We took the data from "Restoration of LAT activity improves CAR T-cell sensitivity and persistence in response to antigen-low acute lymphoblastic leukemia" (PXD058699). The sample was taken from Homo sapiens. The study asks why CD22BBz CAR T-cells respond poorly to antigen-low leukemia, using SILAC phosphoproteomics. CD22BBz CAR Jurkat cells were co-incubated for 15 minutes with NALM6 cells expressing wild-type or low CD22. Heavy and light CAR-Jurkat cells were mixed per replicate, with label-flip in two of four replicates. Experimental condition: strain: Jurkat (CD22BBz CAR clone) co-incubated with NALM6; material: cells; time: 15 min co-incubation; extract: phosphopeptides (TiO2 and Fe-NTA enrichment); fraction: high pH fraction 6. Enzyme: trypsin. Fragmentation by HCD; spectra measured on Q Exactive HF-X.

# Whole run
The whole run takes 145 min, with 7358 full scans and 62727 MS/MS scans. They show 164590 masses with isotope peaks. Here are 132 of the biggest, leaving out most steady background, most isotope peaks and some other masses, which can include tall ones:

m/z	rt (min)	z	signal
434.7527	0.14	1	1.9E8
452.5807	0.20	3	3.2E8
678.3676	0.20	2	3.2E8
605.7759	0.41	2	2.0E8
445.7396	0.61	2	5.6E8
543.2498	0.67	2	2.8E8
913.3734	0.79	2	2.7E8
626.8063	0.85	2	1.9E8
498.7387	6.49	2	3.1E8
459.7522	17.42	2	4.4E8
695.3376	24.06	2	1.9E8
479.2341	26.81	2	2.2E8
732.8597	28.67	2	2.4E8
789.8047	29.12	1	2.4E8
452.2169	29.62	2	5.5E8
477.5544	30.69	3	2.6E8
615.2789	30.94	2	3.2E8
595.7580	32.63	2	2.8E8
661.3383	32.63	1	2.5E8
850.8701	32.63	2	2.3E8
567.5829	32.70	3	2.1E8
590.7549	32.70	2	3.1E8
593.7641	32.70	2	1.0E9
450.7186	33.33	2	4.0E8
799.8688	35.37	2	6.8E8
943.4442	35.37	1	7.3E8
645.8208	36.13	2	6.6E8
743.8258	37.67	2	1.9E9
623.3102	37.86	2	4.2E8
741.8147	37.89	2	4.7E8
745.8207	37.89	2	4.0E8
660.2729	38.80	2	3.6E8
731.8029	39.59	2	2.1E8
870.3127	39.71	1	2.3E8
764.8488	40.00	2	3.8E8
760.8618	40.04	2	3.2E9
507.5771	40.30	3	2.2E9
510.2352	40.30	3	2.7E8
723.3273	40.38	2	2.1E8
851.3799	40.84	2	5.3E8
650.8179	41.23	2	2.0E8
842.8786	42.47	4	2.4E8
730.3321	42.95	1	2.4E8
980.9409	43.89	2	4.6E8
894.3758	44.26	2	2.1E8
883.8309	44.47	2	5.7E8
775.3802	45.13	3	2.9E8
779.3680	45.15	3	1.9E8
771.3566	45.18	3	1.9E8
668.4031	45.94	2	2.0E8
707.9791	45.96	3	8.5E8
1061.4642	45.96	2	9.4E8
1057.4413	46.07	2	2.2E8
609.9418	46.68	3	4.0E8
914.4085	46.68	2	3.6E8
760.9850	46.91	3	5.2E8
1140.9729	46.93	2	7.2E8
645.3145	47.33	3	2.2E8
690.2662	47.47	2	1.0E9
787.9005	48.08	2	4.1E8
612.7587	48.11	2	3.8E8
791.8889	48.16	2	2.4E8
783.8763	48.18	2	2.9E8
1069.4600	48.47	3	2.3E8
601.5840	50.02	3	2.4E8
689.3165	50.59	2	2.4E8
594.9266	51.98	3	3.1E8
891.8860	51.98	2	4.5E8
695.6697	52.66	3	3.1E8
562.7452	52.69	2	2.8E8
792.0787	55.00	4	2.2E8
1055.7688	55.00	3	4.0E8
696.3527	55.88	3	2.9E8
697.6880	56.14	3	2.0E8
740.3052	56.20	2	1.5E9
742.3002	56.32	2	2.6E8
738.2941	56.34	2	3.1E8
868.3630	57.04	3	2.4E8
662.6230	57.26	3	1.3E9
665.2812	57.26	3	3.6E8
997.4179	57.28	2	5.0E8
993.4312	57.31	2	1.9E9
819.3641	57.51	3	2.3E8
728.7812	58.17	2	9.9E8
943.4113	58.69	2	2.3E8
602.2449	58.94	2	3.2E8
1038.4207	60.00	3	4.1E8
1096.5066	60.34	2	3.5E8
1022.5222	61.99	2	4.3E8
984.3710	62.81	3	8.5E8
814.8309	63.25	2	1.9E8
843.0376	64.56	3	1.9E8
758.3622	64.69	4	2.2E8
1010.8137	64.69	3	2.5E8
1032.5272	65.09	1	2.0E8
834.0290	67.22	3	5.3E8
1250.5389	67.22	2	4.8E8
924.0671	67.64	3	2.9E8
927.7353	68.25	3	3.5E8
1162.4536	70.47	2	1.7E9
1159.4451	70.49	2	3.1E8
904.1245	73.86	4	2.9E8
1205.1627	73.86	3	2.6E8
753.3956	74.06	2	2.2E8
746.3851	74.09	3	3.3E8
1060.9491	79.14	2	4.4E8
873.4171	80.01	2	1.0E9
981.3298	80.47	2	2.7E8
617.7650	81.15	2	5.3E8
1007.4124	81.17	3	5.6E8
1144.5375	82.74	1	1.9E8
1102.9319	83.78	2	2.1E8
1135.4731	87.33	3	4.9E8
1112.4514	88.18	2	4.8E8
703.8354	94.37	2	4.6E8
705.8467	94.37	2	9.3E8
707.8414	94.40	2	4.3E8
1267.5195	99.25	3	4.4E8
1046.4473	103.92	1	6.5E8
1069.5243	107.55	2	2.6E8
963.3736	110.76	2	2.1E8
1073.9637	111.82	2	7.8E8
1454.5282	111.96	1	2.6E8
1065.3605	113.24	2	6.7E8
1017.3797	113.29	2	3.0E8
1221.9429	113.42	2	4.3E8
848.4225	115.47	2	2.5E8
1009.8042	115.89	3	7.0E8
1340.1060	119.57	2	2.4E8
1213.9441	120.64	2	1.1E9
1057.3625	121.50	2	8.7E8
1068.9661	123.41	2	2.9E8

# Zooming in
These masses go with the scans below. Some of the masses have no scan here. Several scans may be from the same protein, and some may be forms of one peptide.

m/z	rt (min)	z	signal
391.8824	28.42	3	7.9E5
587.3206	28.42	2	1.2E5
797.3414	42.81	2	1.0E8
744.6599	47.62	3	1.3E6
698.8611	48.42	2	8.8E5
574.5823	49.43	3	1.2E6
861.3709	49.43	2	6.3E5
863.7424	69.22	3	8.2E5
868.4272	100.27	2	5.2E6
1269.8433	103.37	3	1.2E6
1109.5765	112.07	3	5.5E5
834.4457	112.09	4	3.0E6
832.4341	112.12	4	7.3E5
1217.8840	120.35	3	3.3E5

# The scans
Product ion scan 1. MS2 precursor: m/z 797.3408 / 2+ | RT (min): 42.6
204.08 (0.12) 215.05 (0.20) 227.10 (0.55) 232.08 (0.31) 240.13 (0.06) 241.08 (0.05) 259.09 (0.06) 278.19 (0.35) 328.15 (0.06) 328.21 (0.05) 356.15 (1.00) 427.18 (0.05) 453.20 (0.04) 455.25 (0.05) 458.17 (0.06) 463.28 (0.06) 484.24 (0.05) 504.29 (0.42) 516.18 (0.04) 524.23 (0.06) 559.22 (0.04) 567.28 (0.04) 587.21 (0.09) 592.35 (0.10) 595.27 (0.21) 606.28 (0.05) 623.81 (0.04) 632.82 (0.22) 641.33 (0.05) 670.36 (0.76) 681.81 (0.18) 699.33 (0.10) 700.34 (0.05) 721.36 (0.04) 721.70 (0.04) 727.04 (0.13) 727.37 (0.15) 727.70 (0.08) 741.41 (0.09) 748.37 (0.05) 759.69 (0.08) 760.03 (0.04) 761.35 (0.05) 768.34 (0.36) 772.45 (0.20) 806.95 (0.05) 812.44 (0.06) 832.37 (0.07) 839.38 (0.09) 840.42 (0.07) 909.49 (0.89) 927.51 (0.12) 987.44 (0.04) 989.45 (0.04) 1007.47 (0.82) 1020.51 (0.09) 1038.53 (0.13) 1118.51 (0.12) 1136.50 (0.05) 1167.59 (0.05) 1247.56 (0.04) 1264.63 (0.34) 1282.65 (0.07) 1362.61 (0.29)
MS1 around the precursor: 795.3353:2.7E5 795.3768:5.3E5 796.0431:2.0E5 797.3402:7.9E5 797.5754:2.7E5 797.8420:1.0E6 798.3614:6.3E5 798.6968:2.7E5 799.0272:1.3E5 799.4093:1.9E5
Matched peaks:
278.19 → y2 +PR[+6.0201]
504.29 → y4 +PE
768.34 → y6 +PS[+79.9663]
839.38 → y7 +A
1007.47 → y9 +PA
1136.50 → y10 +E
1362.61 → y12 +PE
681.81 → y12^2
232.08 → b2 +AC[+57.0215]
458.17 → b4 +PE
587.21 → b5 +E
670.36 → y6-H3PO4
741.41 → y7-H3PO4
812.44 → y8-H3PO4
909.49 → y9-H3PO4
989.45 → y9-H2O
455.25 → y9-H3PO4^2
1038.53 → y10-H3PO4
1118.51 → y10-H2O
1264.63 → y12-H3PO4
632.82 → y12-H3PO4^2
204.08 → a2
559.22 → a5
227.10 → internal-PE
240.13 → internal-PAA
241.08 → internal-EE-H2O
259.09 → internal-EE
356.15 → internal-PEE
427.18 → internal-EEPA
453.20 → internal-PEEP
516.18 → internal-C[+57.0215]PEE
524.23 → internal-PEEPA
595.27 → internal-PEEPAA
Peptide candidates:
#1 AC[+57.0215]PEEPAAPS[+79.9663]PEPR[+6.0201]	near certain, 99%
Protein: Kelch repeat and BTB domain-containing protein 11 (KBTBD11, O94819)

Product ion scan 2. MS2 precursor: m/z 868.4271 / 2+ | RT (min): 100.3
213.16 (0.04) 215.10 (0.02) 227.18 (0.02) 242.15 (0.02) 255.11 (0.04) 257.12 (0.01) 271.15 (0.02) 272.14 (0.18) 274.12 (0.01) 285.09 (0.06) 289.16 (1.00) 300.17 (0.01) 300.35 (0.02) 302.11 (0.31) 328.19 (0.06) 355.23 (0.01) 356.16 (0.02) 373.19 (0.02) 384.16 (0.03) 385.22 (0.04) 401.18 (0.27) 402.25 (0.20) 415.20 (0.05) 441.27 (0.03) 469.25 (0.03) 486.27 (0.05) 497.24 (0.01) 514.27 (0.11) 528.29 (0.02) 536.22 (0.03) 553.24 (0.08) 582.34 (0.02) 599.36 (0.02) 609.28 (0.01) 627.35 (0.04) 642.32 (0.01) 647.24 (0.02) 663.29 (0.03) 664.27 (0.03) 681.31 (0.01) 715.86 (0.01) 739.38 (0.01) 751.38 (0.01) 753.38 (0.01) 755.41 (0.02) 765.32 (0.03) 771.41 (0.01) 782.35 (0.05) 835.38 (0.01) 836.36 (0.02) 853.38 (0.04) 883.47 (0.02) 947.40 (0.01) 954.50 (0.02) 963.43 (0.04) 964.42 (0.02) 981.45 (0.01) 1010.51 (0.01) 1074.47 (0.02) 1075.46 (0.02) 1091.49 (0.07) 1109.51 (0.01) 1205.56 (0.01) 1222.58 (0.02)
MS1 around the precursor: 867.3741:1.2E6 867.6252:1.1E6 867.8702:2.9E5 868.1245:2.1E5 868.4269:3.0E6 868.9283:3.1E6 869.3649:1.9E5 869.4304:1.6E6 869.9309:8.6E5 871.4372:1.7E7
Matched peaks:
289.16 → y2 +NR
402.25 → y3 +L
553.24 → y4 +C[+47.9847]
681.31 → y5 +Q
782.35 → y6 +T
853.38 → y7 +A
981.45 → y8 +Q
1109.51 → y9 +Q
1222.58 → y10 +I
302.11 → b2 +WD
401.18 → b3 +V
514.27 → b4 +L
627.35 → b5 +I
755.41 → b6 +Q
883.47 → b7 +Q
954.50 → b8 +A
271.15 → y2-H2O
272.14 → y2-NH3
385.22 → y3-NH3
536.22 → y4-NH3
664.27 → y5-NH3
765.32 → y6-NH3
835.38 → y7-H2O
836.36 → y7-NH3
963.43 → y8-H2O
964.42 → y8-NH3
1091.49 → y9-H2O
1205.56 → y10-NH3
274.12 → a2
373.19 → a3
486.27 → a4
599.36 → a5
213.16 → internal-VL
215.10 → internal-DV
227.18 → internal-LI
242.15 → internal-IQ
257.12 → internal-QQ
328.19 → internal-DVL
355.23 → internal-LIQ
441.27 → internal-DVLI
Peptide candidates:
#1 WDVLIQQATQC[+47.9847]LNR	very likely, 90%
Protein: Heterogeneous nuclear ribonucleoprotein U-like protein 1 (HNRNPUL1, Q9BUJ2)

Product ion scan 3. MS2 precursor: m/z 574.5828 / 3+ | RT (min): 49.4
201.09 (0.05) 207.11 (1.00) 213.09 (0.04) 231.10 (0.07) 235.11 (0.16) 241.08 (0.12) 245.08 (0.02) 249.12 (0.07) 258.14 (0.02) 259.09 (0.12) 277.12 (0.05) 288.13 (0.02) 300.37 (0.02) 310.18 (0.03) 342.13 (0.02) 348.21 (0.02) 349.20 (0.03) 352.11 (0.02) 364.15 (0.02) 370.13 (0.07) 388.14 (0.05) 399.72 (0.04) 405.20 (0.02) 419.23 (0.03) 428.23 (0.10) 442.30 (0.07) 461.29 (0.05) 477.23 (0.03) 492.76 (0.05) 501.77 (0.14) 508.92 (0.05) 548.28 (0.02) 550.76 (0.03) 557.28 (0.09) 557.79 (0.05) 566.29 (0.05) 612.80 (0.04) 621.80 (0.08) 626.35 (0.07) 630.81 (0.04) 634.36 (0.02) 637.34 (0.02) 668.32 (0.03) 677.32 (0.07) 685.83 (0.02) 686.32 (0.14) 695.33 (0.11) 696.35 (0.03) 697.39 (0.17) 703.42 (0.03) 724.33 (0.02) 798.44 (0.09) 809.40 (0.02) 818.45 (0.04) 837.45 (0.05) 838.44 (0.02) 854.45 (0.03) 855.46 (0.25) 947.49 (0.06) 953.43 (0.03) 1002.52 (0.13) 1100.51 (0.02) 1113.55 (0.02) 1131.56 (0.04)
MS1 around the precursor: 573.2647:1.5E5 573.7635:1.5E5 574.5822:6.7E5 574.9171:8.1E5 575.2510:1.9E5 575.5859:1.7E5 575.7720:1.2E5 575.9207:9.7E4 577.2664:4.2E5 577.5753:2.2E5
Matched peaks:
310.18 → y2 +ER[+6.0201]
442.30 → y3 +K[+4.0251]
724.33 → y5 +S[+79.9663]D
953.43 → y8 +GTA
477.23 → y8^2
1100.51 → y9 +F
550.76 → y9^2
235.11 → b2 +SF
364.15 → b3 +E
626.35 → y5-H3PO4
697.39 → y6-H3PO4
349.20 → y6-H3PO4^2
798.44 → y7-H3PO4
399.72 → y7-H3PO4^2
855.46 → y8-H3PO4
428.23 → y8-H3PO4^2
1002.52 → y9-H3PO4
501.77 → y9-H3PO4^2
1131.56 → y10-H3PO4
566.29 → y10-H3PO4^2
630.81 → y11-H3PO4^2
695.33 → y12-H3PO4^2
207.11 → a2
231.10 → internal-EE-CO
241.08 → internal-EE-H2O
249.12 → internal-FE-CO
259.09 → internal-EE
277.12 → internal-FE
370.13 → internal-EEE-H2O
388.14 → internal-EEE
Peptide candidates:
#1 SFEEEFGTAS[+79.9663]DK[+4.0251]ER[+6.0201]	near certain, 99%
Protein: Crooked neck-like protein 1 (CRNKL1, Q9BZJ0)

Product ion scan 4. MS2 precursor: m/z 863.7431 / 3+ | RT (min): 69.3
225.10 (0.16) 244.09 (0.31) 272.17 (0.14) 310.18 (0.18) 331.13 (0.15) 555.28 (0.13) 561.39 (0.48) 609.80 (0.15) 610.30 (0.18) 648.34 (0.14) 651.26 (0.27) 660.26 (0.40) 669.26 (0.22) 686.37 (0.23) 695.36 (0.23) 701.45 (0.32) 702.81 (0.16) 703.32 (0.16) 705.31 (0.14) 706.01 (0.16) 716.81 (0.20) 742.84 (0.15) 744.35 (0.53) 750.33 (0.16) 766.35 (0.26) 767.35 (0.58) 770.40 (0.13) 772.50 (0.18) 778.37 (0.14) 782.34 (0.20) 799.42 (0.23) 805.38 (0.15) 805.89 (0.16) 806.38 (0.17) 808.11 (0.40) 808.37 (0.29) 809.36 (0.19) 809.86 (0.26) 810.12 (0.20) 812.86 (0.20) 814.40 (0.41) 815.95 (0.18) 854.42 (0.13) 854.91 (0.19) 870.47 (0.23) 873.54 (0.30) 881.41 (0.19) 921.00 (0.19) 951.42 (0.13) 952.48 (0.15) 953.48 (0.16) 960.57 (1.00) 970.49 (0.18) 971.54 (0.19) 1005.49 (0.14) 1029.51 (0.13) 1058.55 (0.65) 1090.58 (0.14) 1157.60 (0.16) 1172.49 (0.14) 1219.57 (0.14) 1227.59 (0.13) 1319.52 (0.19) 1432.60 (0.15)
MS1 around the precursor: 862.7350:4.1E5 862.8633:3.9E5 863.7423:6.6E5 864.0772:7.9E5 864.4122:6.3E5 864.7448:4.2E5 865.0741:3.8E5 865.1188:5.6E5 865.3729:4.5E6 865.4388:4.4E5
Matched peaks:
561.39 → y5
799.42 → y7 +AS[+79.9663]
870.47 → y8 +A
1058.55 → y10 +ST
1157.60 → y11 +V
651.26 → b7
1172.49 → b12
1319.52 → b13 +M[+15.9949]
660.26 → b13^2
1432.60 → b14 +L
716.81 → b14^2
766.35 → b15^2 +V
809.86 → b16^2 +S
701.45 → y7-H3PO4
772.50 → y8-H3PO4
873.54 → y9-H3PO4
960.57 → y10-H3PO4
921.00 → y18-H3PO4^2
244.09 → b3-H2O
331.13 → b4-H2O
225.10 → internal-HS
Peptide candidates:
#1 SSSSSSQPEHSAM[+15.9949]LVSTAAS[+79.9663]PSLIK[+4.0251]	very likely, 90%
Protein: Lamina-associated polypeptide 2, isoform alpha (TMPO, P42166)

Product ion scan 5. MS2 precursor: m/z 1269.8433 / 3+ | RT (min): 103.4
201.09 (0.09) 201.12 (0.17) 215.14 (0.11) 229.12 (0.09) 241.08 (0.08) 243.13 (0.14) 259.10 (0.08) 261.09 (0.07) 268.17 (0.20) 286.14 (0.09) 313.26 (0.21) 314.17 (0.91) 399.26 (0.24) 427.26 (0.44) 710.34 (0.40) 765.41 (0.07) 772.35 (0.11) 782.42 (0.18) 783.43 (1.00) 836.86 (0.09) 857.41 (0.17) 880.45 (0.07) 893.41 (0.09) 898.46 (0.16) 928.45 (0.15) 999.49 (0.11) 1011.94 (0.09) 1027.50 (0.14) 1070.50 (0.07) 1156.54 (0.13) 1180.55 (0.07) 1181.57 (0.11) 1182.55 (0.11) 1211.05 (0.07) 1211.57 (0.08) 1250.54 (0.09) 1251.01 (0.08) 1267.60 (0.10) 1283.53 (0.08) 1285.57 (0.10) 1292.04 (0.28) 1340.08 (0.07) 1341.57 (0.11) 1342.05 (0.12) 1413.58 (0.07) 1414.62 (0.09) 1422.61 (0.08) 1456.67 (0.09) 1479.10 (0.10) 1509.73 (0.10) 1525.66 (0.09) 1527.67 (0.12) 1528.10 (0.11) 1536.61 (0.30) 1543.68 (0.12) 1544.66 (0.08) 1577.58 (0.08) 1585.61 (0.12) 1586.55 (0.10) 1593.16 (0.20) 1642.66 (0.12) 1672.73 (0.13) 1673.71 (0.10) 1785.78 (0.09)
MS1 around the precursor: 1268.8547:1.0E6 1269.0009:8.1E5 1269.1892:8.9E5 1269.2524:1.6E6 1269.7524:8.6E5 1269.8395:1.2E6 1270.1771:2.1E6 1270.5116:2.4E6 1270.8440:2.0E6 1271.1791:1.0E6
Matched peaks:
313.26 → y2 +R[+6.0201]K[+4.0251]
783.43 → y6
898.46 → y7 +D
1027.50 → y8 +E
1156.54 → y9 +E
1285.57 → y10 +E
1414.62 → y11 +E
1543.68 → y12 +E
772.35 → y12^2
1672.73 → y13 +E
836.86 → y13^2
1785.78 → y14 +L
893.41 → y14^2
314.17 → b3 +LAE
427.26 → b4 +I
765.41 → y6-H2O
880.45 → y7-H2O
1267.60 → y10-H2O
1525.66 → y12-H2O
1250.54 → y20-H3PO4^2
1528.10 → y24-H3PO4^2
1585.61 → y25-H3PO4^2
399.26 → a4
201.09 → internal-AE
201.12 → internal-ID-CO
215.14 → internal-EI-CO
229.12 → internal-ID
241.08 → internal-EE-H2O
243.13 → internal-EI
259.10 → internal-EE
Peptide candidates:
#1 LAEIIDDC[+57.0215]VT[+79.9663]S[+79.9663]EEEEELEEEEEEDPEEDR[+6.0201]K[+4.0251]	very likely, 90%
Protein: Transcriptional-regulating factor 1 (TRERF1, Q96PN7)

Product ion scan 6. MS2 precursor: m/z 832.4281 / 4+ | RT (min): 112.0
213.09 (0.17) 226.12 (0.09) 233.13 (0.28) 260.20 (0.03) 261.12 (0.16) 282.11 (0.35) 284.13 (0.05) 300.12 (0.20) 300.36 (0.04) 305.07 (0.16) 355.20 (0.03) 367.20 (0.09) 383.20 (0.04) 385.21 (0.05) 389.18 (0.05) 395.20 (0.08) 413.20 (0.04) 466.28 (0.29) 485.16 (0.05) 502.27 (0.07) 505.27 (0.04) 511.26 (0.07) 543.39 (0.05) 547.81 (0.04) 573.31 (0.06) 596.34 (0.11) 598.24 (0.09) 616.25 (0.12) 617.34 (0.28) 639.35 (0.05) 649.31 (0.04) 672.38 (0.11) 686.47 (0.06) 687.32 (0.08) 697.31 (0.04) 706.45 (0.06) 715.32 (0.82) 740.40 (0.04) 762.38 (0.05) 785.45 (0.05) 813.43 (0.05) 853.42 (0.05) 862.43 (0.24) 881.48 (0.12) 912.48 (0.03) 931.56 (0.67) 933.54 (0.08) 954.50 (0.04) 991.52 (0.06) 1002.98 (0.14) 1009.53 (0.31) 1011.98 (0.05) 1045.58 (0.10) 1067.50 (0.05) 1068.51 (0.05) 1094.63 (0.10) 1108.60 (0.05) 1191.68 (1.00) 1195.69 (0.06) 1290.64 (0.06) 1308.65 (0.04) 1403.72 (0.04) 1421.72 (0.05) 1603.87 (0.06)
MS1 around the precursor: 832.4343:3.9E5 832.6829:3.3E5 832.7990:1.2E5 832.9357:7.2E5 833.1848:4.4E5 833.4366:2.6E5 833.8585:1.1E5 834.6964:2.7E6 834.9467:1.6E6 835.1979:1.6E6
Matched peaks:
260.20 → y2 +IK
543.39 → y5 +LAV
706.45 → y6 +Y
931.56 → y8 +PQ
466.28 → y8^2
1094.63 → y9 +Y
547.81 → y9^2
1191.68 → y10 +P
596.34 → y10^2
1603.87 → y14
305.07 → b2 +HS[+79.9663]
616.25 → b5 +PTL
715.32 → b6 +V
862.43 → b16^2
1011.98 → b19^2 +PDS
1068.51 → b20^2 +L
485.16 → b4-H2O
598.24 → b5-H2O
617.34 → b6-H3PO4
697.31 → b6-H2O
1067.50 → b10-H2O
813.43 → b16-H3PO4^2
853.42 → b16-H2O^2
1002.98 → b19-H2O^2
687.32 → a6
213.09 → internal-PD
226.12 → internal-QP
233.13 → internal-PY-CO
261.12 → internal-PY
282.11 → internal-PDS-H2O
284.13 → internal-PDA
300.12 → internal-PDS
383.20 → internal-PDAV
389.18 → internal-YPQ
413.20 → internal-PDSL
502.27 → internal-PQYL
573.31 → internal-PQYLA
672.38 → internal-PQYLAV
762.38 → internal-PYPQYL
Peptide candidates:
#1 HS[+79.9663]PTLVPTATKPDAVQPDSLPYPQYLAVIK	very likely, 90%
Protein: Mediator of RNA polymerase II transcription subunit 29 (MED29, Q9NX70)

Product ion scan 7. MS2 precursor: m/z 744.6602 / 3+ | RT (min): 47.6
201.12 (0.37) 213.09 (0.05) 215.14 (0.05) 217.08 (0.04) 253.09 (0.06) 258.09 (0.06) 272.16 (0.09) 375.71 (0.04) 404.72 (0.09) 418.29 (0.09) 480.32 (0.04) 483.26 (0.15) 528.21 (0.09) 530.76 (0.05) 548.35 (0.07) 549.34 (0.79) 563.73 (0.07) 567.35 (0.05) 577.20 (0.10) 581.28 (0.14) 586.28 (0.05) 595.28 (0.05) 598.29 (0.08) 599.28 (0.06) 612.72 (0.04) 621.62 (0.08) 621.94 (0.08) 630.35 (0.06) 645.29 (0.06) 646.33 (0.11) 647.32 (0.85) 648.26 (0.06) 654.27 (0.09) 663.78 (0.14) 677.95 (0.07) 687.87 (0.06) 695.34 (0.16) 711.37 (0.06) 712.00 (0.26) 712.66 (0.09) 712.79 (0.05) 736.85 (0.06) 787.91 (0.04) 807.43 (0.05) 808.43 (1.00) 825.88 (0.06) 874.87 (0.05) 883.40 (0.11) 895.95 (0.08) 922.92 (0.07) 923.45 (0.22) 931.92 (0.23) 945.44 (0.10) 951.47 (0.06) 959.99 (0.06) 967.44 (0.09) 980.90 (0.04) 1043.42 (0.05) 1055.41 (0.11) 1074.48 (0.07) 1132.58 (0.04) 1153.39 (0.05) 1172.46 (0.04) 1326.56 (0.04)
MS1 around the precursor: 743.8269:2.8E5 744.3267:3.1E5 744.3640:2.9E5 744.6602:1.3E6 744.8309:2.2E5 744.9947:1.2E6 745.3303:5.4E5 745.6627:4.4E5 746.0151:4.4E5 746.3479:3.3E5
Matched peaks: none made
Peptide candidates: no peptide assigned

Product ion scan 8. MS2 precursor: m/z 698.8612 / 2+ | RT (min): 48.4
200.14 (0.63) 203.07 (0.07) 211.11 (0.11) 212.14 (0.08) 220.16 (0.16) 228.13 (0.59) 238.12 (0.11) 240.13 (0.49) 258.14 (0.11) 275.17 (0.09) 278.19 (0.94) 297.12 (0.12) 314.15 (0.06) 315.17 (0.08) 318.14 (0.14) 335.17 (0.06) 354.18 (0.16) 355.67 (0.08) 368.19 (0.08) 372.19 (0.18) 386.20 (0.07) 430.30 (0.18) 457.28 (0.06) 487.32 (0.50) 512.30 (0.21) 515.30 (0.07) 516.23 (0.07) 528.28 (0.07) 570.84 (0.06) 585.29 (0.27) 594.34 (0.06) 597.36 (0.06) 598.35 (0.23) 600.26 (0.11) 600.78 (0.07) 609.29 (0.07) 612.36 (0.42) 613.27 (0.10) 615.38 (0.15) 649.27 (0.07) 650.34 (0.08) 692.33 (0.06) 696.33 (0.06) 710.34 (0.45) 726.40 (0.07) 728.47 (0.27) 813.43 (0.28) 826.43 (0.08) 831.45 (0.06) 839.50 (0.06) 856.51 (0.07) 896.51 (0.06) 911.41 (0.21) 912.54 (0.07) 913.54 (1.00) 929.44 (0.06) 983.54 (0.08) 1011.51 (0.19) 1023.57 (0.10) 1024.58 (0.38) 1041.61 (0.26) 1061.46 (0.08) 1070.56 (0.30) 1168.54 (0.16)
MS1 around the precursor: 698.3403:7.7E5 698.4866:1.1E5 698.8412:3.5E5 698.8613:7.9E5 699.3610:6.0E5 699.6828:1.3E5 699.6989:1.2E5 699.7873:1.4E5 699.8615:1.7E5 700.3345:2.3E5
Matched peaks:
318.14 → y2 +S[+79.9663]K[+4.0251]
528.28 → y4 +PI
585.29 → y5 +G
826.43 → y7 +LQ
1011.51 → y9 +GQ
258.14 → b3 +GTV
386.20 → b4 +Q
220.16 → y2-H3PO4
430.30 → y4-H3PO4
487.32 → y5-H3PO4
615.38 → y6-H3PO4
696.33 → y6-NH3
728.47 → y7-H3PO4
856.51 → y8-H3PO4
913.54 → y9-H3PO4
570.84 → y11-H3PO4^2
240.13 → b3-H2O
368.19 → b4-H2O
314.15 → internal-QGQ
Peptide candidates:
#1 GTVQGQLQGPIS[+79.9663]K[+4.0251]	near certain, 99%
Protein: Acylphosphatase-1 (ACYP1, P07311)

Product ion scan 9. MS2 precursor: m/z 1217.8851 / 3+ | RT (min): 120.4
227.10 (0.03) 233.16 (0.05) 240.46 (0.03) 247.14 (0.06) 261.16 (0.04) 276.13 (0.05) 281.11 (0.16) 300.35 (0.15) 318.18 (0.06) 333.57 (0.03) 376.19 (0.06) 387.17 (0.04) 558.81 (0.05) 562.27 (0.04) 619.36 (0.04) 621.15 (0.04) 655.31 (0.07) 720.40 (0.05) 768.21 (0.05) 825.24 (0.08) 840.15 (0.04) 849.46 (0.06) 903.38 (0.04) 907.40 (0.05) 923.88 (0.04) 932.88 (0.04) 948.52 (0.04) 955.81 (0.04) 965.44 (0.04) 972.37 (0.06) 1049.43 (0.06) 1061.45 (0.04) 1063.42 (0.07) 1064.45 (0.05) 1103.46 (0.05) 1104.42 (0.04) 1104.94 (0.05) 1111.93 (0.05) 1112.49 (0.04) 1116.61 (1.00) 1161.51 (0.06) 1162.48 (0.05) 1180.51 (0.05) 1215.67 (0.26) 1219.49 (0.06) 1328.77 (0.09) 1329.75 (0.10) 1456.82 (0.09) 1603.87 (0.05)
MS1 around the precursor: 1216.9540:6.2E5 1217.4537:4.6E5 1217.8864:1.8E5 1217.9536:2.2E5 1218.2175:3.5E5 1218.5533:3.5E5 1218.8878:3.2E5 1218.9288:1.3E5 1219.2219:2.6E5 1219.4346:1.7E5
Matched peaks:
619.36 → y5
720.40 → y6 +T
849.46 → y7 +E
948.52 → y8 +V
1116.61 → y10 +PA
558.81 → y10^2
1215.67 → y11 +V
1328.77 → y12 +I
1456.82 → y13 +Q
1603.87 → y14 +F
1063.42 → b10-H3PO4
1049.43 → b18-H3PO4^2
227.10 → internal-PE
276.13 → internal-QF
655.31 → internal-PEANSR
Peptide candidates:
#1 T[+79.9663]PEANSRASS[+79.9663]PC[+57.0215]PEFEQFQIVPAVETPYLAR	toss-up, 40%
#2 TPEANS[+79.9663]RASS[+79.9663]PC[+57.0215]PEFEQFQIVPAVETPYLAR	long shot, 15%
#3 TPEANSRAS[+79.9663]S[+79.9663]PC[+57.0215]PEFEQFQIVPAVETPYLAR	long shot, 10%
#4 T[+79.9663]PEANSRAS[+79.9663]SPC[+57.0215]PEFEQFQIVPAVETPYLAR	long shot, 10%
Protein: Kinesin-like protein KIF1B (KIF1B, O60333), if the peptide is right

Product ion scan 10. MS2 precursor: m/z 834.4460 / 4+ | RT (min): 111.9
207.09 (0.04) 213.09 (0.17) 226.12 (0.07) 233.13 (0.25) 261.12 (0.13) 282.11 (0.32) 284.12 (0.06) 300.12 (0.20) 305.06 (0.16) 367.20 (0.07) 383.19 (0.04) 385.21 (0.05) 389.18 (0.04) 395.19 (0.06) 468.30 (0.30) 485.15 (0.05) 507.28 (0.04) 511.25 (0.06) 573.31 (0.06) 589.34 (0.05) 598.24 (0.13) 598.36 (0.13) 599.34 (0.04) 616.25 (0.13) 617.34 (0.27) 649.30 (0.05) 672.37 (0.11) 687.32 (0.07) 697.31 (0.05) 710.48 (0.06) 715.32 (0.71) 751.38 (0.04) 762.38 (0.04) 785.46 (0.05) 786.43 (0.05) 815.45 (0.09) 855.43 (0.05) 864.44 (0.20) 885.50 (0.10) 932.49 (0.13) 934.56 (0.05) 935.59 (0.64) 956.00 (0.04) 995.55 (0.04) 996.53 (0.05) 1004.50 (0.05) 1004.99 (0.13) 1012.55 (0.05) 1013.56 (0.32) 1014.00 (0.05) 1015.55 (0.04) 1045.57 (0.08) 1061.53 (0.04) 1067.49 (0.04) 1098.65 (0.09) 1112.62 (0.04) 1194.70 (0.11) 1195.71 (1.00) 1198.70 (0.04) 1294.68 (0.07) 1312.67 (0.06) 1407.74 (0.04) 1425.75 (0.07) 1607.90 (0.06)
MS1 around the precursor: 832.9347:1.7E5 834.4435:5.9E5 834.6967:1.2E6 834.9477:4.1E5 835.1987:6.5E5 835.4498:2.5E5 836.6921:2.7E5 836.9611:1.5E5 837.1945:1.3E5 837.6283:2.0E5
Against scan 6, this peptide measures about 8.07 Da heavier. The peaks in common include scan 6's b2, b5 and b6.
Matched peaks:
710.48 → y6
935.59 → y8 +PQ
468.30 → y8^2
1098.65 → y9 +Y
1195.71 → y10 +P
598.36 → y10^2
1607.90 → y14
305.06 → b2 +HS[+79.9663]
616.25 → b5 +PTL
715.32 → b6 +V
864.44 → b16^2
1014.00 → b19^2 +PDS
207.09 → b2-H3PO4
485.15 → b4-H2O
598.24 → b5-H2O
617.34 → b6-H3PO4
697.31 → b6-H2O
1067.49 → b10-H2O
855.43 → b16-H2O^2
1004.99 → b19-H2O^2
1061.53 → b20-H2O^2
687.32 → a6
213.09 → internal-PD
226.12 → internal-QP
233.13 → internal-PY-CO
261.12 → internal-PY
282.11 → internal-PDS-H2O
284.12 → internal-PDA
300.12 → internal-PDS
383.19 → internal-PDAV
389.18 → internal-YPQ
511.25 → internal-PDAVQ
573.31 → internal-PQYLA
649.30 → internal-PYPQY
672.37 → internal-PQYLAV
762.38 → internal-PYPQYL
Peptide candidates:
#1 HS[+79.9663]PTLVPTATK[+4.0251]PDAVQPDSLPYPQYLAVIK[+4.0251]	very likely, 90%
Protein: Mediator of RNA polymerase II transcription subunit 29 (MED29, Q9NX70)

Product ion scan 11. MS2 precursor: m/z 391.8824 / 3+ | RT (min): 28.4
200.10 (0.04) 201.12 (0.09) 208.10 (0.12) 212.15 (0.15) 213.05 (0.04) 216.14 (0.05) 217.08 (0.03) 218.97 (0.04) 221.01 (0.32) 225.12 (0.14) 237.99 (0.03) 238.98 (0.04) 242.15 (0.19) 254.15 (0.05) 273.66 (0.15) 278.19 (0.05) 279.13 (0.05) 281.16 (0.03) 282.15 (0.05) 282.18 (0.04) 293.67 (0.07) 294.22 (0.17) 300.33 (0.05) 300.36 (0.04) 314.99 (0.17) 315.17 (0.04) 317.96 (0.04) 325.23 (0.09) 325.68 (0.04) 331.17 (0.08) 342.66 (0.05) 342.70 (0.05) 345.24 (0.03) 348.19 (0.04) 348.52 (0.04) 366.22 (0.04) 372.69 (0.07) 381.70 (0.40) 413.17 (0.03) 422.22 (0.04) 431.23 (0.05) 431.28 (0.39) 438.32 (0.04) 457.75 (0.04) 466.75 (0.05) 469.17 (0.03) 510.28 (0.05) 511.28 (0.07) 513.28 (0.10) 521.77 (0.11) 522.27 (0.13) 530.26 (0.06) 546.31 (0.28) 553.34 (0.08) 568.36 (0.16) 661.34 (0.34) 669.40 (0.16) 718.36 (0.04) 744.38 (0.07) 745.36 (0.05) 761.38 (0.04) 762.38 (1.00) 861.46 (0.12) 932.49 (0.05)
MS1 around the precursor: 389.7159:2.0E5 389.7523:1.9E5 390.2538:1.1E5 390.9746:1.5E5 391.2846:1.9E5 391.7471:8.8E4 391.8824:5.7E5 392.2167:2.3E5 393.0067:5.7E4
Matched peaks:
294.22 → y2 +IR[+6.0201]
431.28 → y3 +H
216.14 → y3^2
546.31 → y4 +D
273.66 → y4^2
661.34 → y5 +D
331.17 → y5^2
762.38 → y6 +T
381.70 → y6^2
861.46 → y7 +V
431.23 → y7^2
932.49 → y8 +A
466.75 → y8^2
242.15 → b2 +LQ
744.38 → y6-H2O
745.36 → y6-NH3
372.69 → y6-H2O^2
422.22 → y7-H2O^2
457.75 → y8-H2O^2
521.77 → y9-H2O^2
522.27 → y9-NH3^2
225.12 → b2-NH3
200.10 → internal-QA
201.12 → internal-VT
217.08 → internal-TD
469.17 → internal-TDDH
Peptide candidates:
#1 LQAVTDDHIR[+6.0201]	near certain, 99%
Protein: Flavin reductase (NADPH) (BLVRB, P30043)

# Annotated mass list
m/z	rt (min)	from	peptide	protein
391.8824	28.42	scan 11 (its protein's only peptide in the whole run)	LQAVTDDHIR[+6.0201]	BLVRB (rests on one peptide)
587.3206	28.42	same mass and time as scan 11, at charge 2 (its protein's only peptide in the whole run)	LQAVTDDHIR[+6.0201]	BLVRB (rests on one peptide)
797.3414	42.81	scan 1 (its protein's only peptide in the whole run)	AC[+57.0215]PEEPAAPS[+79.9663]PEPR[+6.0201]	KBTBD11 (rests on one peptide)
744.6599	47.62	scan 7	unlabelled	-
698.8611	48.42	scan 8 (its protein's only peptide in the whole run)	GTVQGQLQGPIS[+79.9663]K[+4.0251]	ACYP1 (rests on one peptide)
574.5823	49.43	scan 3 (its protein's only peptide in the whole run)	SFEEEFGTAS[+79.9663]DK[+4.0251]ER[+6.0201]	CRNKL1 (rests on one peptide)
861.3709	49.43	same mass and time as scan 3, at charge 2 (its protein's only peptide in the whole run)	SFEEEFGTAS[+79.9663]DK[+4.0251]ER[+6.0201]	CRNKL1 (rests on one peptide)
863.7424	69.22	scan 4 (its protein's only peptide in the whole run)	SSSSSSQPEHSAM[+15.9949]LVSTAAS[+79.9663]PSLIK[+4.0251]	TMPO (rests on one peptide)
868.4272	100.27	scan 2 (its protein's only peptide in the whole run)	WDVLIQQATQC[+47.9847]LNR	HNRNPUL1 (rests on one peptide)
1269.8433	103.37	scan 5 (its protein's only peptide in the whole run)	LAEIIDDC[+57.0215]VT[+79.9663]S[+79.9663]EEEEELEEEEEEDPEEDR[+6.0201]K[+4.0251]	TRERF1 (rests on one peptide)
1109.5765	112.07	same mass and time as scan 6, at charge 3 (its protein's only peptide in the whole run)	HS[+79.9663]PTLVPTATKPDAVQPDSLPYPQYLAVIK	MED29 (rests on one peptide)
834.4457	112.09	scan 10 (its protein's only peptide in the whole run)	HS[+79.9663]PTLVPTATK[+4.0251]PDAVQPDSLPYPQYLAVIK[+4.0251]	MED29 (rests on one peptide)
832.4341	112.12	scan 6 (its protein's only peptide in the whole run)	HS[+79.9663]PTLVPTATKPDAVQPDSLPYPQYLAVIK	MED29 (rests on one peptide)
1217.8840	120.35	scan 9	T[+79.9663]PEANSRASS[+79.9663]PC[+57.0215]PEFEQFQIVPAVETPYLAR (only a guess)	KIF1B, if the peptide is right